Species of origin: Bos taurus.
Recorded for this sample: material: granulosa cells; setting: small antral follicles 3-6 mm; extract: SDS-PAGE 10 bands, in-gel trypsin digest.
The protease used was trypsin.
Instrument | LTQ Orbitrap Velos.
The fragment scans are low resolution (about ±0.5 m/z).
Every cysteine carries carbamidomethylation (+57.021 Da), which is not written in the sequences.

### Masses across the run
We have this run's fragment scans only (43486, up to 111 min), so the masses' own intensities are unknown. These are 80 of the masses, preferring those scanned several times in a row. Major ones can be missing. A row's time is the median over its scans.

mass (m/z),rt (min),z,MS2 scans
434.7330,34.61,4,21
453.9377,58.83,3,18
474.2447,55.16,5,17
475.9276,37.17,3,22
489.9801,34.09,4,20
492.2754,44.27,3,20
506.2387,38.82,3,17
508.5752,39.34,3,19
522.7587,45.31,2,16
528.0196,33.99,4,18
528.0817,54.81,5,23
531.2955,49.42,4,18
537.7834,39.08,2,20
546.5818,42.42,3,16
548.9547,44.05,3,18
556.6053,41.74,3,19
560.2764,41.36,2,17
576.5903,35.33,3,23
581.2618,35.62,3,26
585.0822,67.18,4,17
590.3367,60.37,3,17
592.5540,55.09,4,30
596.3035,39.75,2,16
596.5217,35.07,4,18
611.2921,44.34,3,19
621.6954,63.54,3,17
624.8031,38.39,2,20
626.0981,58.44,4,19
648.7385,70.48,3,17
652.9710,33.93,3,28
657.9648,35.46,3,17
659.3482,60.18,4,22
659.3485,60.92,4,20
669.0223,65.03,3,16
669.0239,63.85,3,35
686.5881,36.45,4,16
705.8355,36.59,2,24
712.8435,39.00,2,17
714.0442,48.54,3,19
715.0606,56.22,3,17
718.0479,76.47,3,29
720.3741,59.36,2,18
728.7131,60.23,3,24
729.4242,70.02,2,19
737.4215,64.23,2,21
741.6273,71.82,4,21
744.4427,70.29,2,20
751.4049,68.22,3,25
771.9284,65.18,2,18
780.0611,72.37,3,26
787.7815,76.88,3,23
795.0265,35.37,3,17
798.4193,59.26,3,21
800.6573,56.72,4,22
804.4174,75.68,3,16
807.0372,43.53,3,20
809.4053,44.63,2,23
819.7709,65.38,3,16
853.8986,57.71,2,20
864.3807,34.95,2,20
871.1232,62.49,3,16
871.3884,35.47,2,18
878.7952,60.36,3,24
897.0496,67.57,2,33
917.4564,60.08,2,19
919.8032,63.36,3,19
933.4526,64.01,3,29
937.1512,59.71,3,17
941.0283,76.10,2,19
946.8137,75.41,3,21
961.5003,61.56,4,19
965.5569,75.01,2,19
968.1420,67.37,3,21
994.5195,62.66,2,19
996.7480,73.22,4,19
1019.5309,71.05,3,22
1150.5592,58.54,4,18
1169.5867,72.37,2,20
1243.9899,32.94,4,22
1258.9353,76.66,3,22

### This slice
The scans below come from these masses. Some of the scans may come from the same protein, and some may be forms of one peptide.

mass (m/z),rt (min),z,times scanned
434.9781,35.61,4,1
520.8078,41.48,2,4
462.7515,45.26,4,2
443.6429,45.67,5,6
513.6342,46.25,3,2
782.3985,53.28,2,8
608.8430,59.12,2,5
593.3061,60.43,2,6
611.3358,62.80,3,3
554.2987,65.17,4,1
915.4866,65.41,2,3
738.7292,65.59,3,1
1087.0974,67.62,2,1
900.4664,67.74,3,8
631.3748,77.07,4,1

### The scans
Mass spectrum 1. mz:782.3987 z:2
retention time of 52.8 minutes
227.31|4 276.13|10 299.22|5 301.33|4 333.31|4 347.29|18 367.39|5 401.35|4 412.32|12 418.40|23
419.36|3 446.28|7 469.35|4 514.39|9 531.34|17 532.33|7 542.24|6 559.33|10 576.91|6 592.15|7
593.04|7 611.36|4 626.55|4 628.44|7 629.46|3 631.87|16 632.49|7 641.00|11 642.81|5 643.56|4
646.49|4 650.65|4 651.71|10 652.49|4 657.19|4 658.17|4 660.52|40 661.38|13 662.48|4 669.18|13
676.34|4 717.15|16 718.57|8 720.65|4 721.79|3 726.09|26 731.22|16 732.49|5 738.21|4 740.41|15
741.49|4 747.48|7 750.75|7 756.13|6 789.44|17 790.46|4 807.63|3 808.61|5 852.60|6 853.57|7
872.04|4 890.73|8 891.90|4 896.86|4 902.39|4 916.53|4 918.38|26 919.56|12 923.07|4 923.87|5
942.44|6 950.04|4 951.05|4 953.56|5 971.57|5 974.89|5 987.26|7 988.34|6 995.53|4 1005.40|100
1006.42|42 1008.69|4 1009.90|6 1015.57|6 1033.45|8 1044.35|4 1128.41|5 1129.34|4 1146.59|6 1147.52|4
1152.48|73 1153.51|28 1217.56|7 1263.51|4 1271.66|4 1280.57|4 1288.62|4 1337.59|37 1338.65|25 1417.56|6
Assigned peaks:
1005.40  y9
1152.48  y10
1006.42  y9 13C
660.52  y6
1337.59  y12
1153.51  y10 13C
726.09  y13++
918.38  y8
1338.65  y12 13C
418.40  y4
347.29  y3
789.44  y7
531.34  y5
631.87  y11-H2O++
717.15  y13-H2O++
669.18  y12++
661.38  y6 13C
919.56  y8 13C
412.32  b4
641.00  y11++
559.33  b5
276.13  y2
514.39  y5-NH3
1033.45  b9
1217.56  b11
628.44  b6-H2O
532.33  y5 13C
542.24  b5-NH3
1015.57  b9-H2O
1146.59  b10
1417.56  b13
1280.57  y11
646.49  b6
227.31  b2
1147.52  b10 13C
790.46  y7 13C
1271.66  b12-NH3
1288.62  b12
419.36  y4 13C
Best candidate: LLGQFSEEELAAEK
Match probability: 99%
From: Biliverdin reductase A (BLVRA, A0AAA9T1Q1)

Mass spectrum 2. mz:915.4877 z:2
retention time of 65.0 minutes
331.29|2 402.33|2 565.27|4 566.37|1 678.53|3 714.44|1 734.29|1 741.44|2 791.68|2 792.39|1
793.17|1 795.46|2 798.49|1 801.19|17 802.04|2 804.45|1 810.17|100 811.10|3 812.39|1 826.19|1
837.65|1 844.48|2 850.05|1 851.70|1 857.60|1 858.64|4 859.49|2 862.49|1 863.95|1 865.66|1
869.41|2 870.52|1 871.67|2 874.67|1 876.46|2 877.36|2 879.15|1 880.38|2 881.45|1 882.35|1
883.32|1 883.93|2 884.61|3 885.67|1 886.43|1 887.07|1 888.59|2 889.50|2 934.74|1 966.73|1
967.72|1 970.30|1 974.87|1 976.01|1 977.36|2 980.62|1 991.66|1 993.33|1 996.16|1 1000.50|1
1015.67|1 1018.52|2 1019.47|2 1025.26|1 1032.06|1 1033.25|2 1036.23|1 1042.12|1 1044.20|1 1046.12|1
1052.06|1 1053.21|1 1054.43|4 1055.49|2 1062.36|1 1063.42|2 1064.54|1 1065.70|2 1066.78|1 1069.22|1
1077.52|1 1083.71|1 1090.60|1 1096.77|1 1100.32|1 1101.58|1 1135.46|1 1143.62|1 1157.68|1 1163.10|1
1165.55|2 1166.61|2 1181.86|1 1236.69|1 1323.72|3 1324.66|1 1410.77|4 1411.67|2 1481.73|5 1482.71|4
Assigned peaks:
810.17  y15++
801.19  y15-H2O++
1481.73  y14
1410.77  y13
858.64  y16++
1482.71  y14 13C
565.27  y5
678.53  y6
1323.72  y12
1165.55  y10
1411.67  y13 13C
1018.52  y9
331.29  b3-H2O
1166.61  y10 13C
1324.66  y12 13C
566.37  y5 13C
Best candidate: NPHASSAFLNLIGFVSR
Match probability: 99%
From: Biliverdin reductase A (BLVRA, A0AAA9T1Q1)

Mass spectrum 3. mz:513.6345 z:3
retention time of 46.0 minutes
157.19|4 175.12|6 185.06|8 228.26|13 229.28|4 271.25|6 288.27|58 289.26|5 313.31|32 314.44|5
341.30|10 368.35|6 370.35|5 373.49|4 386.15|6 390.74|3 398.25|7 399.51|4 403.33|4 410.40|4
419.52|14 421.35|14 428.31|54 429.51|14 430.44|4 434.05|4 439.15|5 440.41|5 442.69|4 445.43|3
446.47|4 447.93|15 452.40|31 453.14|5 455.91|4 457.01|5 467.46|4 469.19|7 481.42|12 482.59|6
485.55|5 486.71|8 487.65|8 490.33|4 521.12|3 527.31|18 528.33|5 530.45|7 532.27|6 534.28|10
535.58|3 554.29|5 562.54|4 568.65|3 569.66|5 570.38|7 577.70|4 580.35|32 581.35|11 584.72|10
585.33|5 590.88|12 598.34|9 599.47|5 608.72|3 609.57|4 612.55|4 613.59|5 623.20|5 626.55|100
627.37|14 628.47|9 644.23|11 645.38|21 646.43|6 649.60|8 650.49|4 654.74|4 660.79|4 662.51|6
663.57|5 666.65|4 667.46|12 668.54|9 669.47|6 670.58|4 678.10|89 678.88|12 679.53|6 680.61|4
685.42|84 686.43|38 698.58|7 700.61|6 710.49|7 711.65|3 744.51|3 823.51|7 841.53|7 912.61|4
Assigned peaks:
626.55  b12++
678.10  y12++
288.27  y2
452.40  y12+++
645.38  y5
447.93  b9++
421.35  y7++
481.42  b5-H2O
584.72  y10++
185.06  b2
570.38  b6
841.53  y7
646.43  y5 13C
175.12  y1
532.27  y4
403.33  y3
744.51  y6
Best candidate: ALGEKAKPVLEDLR
Match probability: 99%
From: Apolipoprotein A-I (APOA1, P15497)

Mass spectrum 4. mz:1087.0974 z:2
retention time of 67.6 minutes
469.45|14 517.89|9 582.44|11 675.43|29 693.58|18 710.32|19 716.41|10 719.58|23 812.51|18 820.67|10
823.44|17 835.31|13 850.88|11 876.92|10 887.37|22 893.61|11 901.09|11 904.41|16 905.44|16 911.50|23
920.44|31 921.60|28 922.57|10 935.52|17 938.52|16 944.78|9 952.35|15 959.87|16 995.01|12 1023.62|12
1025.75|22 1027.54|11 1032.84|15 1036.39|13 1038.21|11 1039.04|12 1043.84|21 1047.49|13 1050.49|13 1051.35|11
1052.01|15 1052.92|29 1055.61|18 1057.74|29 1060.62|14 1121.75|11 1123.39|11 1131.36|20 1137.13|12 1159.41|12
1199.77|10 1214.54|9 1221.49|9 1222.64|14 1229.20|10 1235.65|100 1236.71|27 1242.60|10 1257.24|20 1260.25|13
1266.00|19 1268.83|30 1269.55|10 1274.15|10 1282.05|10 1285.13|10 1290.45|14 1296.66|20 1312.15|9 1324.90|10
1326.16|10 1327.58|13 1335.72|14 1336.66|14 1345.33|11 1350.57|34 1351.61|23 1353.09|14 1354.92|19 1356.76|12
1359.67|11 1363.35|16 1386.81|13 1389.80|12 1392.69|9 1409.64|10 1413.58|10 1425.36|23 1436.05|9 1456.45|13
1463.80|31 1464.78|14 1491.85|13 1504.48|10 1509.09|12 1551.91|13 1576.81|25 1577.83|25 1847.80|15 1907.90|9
Assigned peaks:
1235.65  y11
1350.57  y12
1463.80  y13
920.44  b8-H2O
1236.71  y11 13C
1576.81  y14
1577.83  y14 13C
719.58  y7
1351.61  y12 13C
710.32  b6
693.58  b6-NH3
823.44  b7
935.52  y9
938.52  b8
1464.78  y13 13C
1336.66  b11-NH3
1335.72  b11-H2O
469.45  b4
1121.75  y10
820.67  y8
Best candidate: QLNLKLLDNWDTLASTLSK
Match probability: 99%
From: Apolipoprotein A-I (APOA1, P15497)

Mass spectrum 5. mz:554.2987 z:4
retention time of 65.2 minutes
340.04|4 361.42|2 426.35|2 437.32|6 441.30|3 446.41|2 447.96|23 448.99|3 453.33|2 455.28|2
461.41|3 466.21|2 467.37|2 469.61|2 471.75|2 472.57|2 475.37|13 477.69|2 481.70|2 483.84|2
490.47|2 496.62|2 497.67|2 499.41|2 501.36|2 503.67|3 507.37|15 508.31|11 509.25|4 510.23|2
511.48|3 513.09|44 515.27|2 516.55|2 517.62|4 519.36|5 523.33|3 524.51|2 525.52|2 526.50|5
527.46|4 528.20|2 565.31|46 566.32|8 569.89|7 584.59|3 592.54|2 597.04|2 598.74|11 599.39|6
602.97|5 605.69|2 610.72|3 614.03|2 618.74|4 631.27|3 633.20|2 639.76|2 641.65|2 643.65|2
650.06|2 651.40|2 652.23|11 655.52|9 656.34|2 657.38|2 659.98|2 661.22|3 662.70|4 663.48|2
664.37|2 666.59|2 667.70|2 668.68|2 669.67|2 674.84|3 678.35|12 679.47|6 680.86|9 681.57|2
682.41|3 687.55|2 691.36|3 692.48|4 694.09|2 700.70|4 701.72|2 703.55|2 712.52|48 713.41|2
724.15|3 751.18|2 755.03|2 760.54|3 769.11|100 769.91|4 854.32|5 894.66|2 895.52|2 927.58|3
Assigned peaks:
769.11  b14++
712.52  b13++
565.31  y5
513.09  b14+++
475.37  b13+++
678.35  y6
598.74  b11++
655.52  b12++
680.86  b19+++
566.32  y5 13C
679.47  y6 13C
Best candidate: DLRNPHASSAFLNLIGFVSR
Match probability: 99%
From: Biliverdin reductase A (BLVRA, A0AAA9T1Q1)

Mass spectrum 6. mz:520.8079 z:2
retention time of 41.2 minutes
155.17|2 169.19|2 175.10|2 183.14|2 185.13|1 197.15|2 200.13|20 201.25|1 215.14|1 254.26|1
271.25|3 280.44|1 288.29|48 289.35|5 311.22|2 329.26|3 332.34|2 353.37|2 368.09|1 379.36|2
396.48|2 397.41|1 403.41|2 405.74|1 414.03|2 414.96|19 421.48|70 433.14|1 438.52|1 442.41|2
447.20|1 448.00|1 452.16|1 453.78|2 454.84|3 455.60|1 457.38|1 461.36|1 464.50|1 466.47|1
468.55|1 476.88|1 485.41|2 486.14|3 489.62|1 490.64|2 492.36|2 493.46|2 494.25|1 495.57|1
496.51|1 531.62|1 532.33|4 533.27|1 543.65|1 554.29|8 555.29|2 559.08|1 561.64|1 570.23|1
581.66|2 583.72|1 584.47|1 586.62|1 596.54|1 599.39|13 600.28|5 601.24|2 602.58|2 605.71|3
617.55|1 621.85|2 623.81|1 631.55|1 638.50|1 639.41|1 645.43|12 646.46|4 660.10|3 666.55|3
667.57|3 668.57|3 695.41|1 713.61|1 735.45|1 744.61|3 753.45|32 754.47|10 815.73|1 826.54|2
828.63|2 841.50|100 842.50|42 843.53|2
Against scan 3, this peptide measures about 498.28 Da lighter. Shared peaks include that scan's y2, y3, y4, y5, y6, y7 and y7++.
Assigned peaks:
841.50  y7
421.48  y7++
288.29  y2
842.50  y7 13C
753.45  b7
200.13  b2
645.43  y5
754.47  b7 13C
646.46  y5 13C
532.33  y4
744.61  y6
271.25  y2-NH3
485.41  y8++
492.36  b5-NH3
379.36  b4-NH3
403.41  y3
183.14  b2-NH3
533.27  y4 13C
Best candidate: AKPVLEDLR
Match probability: 99%
From: Apolipoprotein A-I (APOA1, P15497)

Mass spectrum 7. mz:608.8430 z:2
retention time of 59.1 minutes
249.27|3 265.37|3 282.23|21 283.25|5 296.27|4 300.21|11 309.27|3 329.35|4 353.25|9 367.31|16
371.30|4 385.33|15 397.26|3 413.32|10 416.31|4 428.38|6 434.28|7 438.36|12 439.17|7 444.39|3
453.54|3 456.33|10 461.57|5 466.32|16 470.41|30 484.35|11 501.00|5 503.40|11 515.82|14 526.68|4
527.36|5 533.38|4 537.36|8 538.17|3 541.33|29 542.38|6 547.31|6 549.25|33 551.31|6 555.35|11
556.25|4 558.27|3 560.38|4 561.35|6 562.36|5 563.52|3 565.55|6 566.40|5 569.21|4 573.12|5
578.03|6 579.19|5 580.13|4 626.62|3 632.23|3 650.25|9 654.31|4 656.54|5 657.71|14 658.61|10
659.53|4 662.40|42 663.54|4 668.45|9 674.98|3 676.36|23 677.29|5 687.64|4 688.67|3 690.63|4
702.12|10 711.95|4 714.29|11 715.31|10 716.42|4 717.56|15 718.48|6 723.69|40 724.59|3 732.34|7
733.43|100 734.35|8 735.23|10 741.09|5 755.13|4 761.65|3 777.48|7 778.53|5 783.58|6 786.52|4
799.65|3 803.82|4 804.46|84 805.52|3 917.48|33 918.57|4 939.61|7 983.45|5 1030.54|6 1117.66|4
Assigned peaks:
733.43  y7
804.46  y8
662.40  y6
549.25  y5
917.48  y9
282.23  b3-H2O
367.31  y7++
466.32  b5-H2O
385.33  a4
515.82  y10++
555.35  b6
484.35  b5
300.21  b3
456.33  a5
413.32  b4
668.45  b7
734.35  y7 13C
537.36  b6-H2O
434.28  y4
1030.54  y10
783.58  b8
918.57  y9 13C
556.25  b6 13C
1117.66  y11
663.54  y6 13C
786.52  y8-H2O
538.17  b6-H2O 13C
805.52  y8 13C
Best candidate: VSILAAIDEASK
Match probability: 99%
From: Apolipoprotein A-I (APOA1, P15497)

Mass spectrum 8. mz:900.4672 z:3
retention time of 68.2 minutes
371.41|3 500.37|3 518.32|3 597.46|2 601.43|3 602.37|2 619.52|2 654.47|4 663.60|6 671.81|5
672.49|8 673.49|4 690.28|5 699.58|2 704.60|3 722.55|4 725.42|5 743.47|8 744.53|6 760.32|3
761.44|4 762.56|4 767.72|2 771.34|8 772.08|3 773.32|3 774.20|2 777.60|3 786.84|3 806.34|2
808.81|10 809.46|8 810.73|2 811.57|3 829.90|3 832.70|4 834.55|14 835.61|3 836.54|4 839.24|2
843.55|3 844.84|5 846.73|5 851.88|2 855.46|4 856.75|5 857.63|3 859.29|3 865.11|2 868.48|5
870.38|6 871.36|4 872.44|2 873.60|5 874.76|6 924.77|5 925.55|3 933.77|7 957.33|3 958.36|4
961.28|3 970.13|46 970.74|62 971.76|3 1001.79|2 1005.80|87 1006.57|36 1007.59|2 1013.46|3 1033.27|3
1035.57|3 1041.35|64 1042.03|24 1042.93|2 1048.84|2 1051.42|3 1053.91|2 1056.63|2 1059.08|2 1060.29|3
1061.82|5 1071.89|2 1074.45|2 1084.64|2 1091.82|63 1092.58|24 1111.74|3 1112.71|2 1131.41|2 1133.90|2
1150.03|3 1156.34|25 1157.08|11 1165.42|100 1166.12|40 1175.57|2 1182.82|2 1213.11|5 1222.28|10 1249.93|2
Assigned peaks:
1165.42  y21++
1005.80  y18++
1041.35  y19++
1091.82  y20++
970.13  y17++
1156.34  y21-H2O++
834.55  y8
808.81  y22-H2O+++
672.49  b7-H2O
743.47  b8-H2O
673.49  b7-H2O 13C
761.44  b8
518.32  b5
835.61  y8 13C
Best candidate: GSLLFTAAPLEEERFGFPAFSGISR
Match probability: 90%
From: Biliverdin reductase A (BLVRA, A0AAA9T1Q1)

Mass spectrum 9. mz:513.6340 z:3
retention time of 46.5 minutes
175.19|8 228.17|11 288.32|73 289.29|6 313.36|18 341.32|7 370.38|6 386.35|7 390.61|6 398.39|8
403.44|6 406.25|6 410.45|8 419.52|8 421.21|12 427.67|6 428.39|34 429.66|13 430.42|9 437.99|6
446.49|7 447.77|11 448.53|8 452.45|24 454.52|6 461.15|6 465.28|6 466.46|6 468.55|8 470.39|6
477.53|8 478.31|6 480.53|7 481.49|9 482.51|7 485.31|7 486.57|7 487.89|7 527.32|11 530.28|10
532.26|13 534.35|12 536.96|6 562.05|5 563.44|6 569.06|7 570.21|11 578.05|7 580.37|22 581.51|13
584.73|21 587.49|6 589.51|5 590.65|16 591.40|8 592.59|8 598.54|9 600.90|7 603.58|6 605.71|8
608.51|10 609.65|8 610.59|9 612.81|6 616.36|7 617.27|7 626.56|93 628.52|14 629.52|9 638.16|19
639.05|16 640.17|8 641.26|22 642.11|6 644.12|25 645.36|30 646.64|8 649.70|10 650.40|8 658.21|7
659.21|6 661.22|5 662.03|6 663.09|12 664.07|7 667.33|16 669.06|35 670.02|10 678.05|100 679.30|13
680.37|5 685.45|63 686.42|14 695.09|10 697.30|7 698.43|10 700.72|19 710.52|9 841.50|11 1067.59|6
The same precursor as scan 3. Recurring here: scan 3's y2, y4, y5, y7, y7++, y10++, y12++ and y12+++.
Assigned peaks:
678.05  y12++
626.56  b12++
288.32  y2
669.06  y12-H2O++
645.36  y5
452.45  y12+++
584.73  y10++
532.26  y4
421.21  y7++
447.77  b9++
841.50  y7
570.21  b6
649.70  y11++
698.43  b7
175.19  y1
398.39  b8++
569.06  b11++
485.31  y8++
Best candidate: ALGEKAKPVLEDLR
Match probability: 99%
From: Apolipoprotein A-I (APOA1, P15497)

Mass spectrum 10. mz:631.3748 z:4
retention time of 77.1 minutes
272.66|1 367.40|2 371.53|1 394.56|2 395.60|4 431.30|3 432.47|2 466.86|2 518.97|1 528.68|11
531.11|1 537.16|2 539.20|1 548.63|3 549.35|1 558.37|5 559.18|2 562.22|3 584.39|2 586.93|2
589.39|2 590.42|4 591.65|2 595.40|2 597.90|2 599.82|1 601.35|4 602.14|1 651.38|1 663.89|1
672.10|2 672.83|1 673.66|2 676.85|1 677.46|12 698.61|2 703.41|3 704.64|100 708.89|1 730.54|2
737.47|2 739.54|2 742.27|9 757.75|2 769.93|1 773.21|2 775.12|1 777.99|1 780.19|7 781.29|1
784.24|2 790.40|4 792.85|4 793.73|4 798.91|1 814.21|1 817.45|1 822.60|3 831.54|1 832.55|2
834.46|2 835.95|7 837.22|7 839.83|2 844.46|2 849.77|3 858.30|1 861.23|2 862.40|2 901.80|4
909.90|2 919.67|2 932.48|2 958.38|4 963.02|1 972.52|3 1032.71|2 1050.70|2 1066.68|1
Assigned peaks:
704.64  y20+++
677.46  y6
742.27  y21+++
837.22  y16++
790.40  y7
431.30  y8++
703.41  b7-H2O
562.22  y5
832.55  b8-H2O
466.86  y9++
844.46  y8-NH3
Best candidate: QGLLPVLESLKVSILAAIDEASKK
Match probability: 99%
From: Apolipoprotein A-I (APOA1, P15497)

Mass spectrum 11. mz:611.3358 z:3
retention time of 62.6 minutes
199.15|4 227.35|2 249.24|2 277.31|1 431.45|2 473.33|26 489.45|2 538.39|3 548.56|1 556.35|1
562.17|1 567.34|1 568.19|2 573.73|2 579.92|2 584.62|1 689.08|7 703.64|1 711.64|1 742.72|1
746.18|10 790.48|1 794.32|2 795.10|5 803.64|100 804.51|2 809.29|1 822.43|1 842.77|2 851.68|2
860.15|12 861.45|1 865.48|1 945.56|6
Assigned peaks:
803.64  y14++
860.15  y15++
746.18  y13++
689.08  y12++
199.15  a2
538.39  y10++
Best candidate: LLDNWDTLASTLSKVR
Match probability: 99%
From: Apolipoprotein A-I (APOA1, P15497)

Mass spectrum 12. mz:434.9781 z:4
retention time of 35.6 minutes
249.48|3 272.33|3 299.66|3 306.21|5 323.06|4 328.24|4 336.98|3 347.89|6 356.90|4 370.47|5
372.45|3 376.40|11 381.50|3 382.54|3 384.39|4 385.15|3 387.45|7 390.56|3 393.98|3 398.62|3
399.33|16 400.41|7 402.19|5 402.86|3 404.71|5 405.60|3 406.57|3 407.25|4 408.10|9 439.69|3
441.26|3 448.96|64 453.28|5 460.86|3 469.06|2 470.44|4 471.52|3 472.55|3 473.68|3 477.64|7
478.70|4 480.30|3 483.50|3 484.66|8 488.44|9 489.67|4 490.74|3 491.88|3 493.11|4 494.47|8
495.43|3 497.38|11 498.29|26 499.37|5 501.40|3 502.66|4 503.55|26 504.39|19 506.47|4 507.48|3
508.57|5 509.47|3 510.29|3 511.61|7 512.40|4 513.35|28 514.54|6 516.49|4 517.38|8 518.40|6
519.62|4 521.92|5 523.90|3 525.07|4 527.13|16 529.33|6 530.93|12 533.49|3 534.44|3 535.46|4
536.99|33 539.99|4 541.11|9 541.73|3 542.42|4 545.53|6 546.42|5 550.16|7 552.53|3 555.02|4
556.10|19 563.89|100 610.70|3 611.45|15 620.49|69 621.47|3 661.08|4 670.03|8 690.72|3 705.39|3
Assigned peaks:
563.89  y9++
620.49  y10++
448.96  y7++
536.99  y15+++
513.35  y8++
498.29  b7
399.33  b6
611.45  b8
376.40  y9+++
499.37  b7 13C
328.24  b5
Best candidate: AGGAAAVITEPEHTKER
Match probability: 99%
From: Protein RCC2 (RCC2, A6QL85)

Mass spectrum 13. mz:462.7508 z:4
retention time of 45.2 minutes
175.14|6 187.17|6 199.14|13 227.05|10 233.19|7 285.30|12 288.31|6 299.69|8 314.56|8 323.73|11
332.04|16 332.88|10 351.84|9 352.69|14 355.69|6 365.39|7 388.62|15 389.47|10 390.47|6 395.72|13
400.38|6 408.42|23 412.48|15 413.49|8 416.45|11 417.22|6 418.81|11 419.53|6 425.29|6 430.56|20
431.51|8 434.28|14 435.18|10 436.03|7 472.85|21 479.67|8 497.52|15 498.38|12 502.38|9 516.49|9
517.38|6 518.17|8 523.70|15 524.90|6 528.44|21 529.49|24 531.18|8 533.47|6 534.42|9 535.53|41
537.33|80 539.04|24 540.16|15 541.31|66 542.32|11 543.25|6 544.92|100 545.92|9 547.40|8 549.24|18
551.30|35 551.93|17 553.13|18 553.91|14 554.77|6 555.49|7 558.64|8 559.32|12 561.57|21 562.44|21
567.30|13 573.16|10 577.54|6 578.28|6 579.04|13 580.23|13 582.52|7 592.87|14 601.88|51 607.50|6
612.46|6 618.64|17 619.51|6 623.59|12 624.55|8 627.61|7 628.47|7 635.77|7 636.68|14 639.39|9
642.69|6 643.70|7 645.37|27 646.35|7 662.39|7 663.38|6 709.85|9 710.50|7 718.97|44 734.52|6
Assigned peaks:
537.33  y9++
541.31  y14+++ or b5-H2O
601.88  y10++
718.97  y12++
472.85  y8++
199.14  a2
559.32  b5
227.05  b2
175.14  y1
Best candidate: LLGQFSEEELAAEKKR
Match probability: 99%
From: Biliverdin reductase A (BLVRA, A0AAA9T1Q1)

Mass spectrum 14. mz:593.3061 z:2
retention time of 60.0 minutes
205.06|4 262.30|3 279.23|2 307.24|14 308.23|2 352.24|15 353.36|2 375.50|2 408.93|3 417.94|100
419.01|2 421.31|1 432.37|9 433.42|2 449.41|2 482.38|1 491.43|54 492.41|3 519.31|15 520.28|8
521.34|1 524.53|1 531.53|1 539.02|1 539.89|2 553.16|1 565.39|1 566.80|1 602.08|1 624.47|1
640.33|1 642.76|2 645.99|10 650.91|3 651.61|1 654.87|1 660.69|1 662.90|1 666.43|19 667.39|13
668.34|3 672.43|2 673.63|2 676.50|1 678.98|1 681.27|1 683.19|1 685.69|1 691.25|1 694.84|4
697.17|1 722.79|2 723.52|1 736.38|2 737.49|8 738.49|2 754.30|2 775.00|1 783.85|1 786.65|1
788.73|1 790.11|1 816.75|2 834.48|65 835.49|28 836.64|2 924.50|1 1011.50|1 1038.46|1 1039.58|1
Assigned peaks:
417.94  y8++
834.48  y8
491.43  y9++
835.49  y8 13C
666.43  y6
519.31  y5
352.24  b3
667.39  b6
432.37  y4
737.49  y7
205.06  b2
262.30  y2
408.93  y8-H2O++
668.34  b6 13C
754.30  b7
738.49  y7 13C
353.36  b3 13C
433.42  y4 13C
Best candidate: FGFPAFSGISR
Match probability: 99%
From: Biliverdin reductase A (BLVRA, A0AAA9T1Q1)

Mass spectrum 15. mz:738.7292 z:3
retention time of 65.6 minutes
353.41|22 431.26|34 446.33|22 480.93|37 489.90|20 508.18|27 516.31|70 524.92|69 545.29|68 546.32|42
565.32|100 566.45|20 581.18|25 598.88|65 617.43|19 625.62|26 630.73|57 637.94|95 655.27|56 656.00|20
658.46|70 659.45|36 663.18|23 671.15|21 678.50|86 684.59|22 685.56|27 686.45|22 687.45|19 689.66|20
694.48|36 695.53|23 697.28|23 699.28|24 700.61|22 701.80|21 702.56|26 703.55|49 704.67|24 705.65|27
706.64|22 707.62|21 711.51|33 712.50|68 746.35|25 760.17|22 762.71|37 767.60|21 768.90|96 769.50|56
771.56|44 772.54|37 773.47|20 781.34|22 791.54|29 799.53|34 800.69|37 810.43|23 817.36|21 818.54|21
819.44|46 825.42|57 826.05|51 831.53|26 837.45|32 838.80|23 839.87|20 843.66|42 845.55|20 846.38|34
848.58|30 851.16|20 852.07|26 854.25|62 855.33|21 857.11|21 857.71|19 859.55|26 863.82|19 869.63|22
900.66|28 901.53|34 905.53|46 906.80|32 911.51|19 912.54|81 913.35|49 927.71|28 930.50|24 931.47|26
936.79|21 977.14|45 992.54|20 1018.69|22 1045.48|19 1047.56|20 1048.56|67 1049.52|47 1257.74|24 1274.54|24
The same neutral mass as scan 5, in a different charge state and at about the same time. The peaks in common include scan 5's b11++, b12++, b13++, b14++, y5 and y6.
Assigned peaks:
565.32  y5
768.90  b14++
678.50  y6
712.50  b13++
598.88  b11++
854.25  b16++
825.42  b15++
655.27  b12++
905.53  y8
977.14  b18++
791.54  y7
927.71  b17++
508.18  y4
446.33  b8++
1018.69  y9
566.45  y5 13C
489.90  b9++
Best candidate: DLRNPHASSAFLNLIGFVSR
Match probability: 99%
From: Biliverdin reductase A (BLVRA, A0AAA9T1Q1)

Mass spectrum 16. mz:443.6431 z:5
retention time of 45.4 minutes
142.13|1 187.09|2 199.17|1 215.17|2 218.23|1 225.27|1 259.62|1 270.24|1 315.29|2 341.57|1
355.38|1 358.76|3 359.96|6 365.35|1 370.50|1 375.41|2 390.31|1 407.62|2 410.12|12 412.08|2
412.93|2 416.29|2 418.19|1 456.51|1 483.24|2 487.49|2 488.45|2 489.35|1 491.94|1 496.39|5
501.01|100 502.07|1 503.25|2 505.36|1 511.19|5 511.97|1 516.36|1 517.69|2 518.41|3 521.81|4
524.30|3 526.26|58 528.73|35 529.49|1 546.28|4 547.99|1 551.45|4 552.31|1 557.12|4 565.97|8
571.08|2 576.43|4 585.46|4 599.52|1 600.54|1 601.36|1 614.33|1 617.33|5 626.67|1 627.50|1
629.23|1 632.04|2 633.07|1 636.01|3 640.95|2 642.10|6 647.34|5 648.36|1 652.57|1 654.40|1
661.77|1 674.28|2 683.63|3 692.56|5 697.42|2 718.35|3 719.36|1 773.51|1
Assigned peaks:
692.56  b14++
647.34  y5
718.35  y6
518.41  y4
719.36  y6 13C
648.36  y5 13C
Best candidate: LTARLEALKEGGGSLAEYHAK
Match probability: 99%
From: Apolipoprotein A-I (APOA1, P15497)

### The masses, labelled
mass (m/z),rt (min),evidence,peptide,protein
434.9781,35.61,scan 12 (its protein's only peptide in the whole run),AGGAAAVITEPEHTKER,RCC2 (rests on one peptide)
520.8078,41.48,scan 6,AKPVLEDLR,APOA1
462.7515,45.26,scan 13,LLGQFSEEELAAEKKR,BLVRA
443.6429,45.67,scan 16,LTARLEALKEGGGSLAEYHAK,APOA1
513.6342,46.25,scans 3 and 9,ALGEKAKPVLEDLR,APOA1
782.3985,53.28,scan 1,LLGQFSEEELAAEK,BLVRA
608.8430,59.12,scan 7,VSILAAIDEASK,APOA1
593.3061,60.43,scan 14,FGFPAFSGISR,BLVRA
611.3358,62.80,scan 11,LLDNWDTLASTLSKVR,APOA1
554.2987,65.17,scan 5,DLRNPHASSAFLNLIGFVSR,BLVRA
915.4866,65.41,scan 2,NPHASSAFLNLIGFVSR,BLVRA
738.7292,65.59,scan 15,DLRNPHASSAFLNLIGFVSR,BLVRA
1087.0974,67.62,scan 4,QLNLKLLDNWDTLASTLSK,APOA1
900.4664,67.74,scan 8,GSLLFTAAPLEEERFGFPAFSGISR,BLVRA
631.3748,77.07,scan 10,QGLLPVLESLKVSILAAIDEASKK,APOA1

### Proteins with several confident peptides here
- Scans 1, 2, 5, 8, 13, 14 and 15: 6 peptides of Biliverdin reductase A (BLVRA, A0AAA9T1Q1). These scans cover residues 50-69, 172-196 and 286-301 of its 320 residues.
- Scans 3, 4, 6, 7, 9, 10, 11 and 16: 7 peptides of Apolipoprotein A-I (APOA1, P15497). These scans cover residues 64-84, 197-217 and 224-261 of its 265 residues.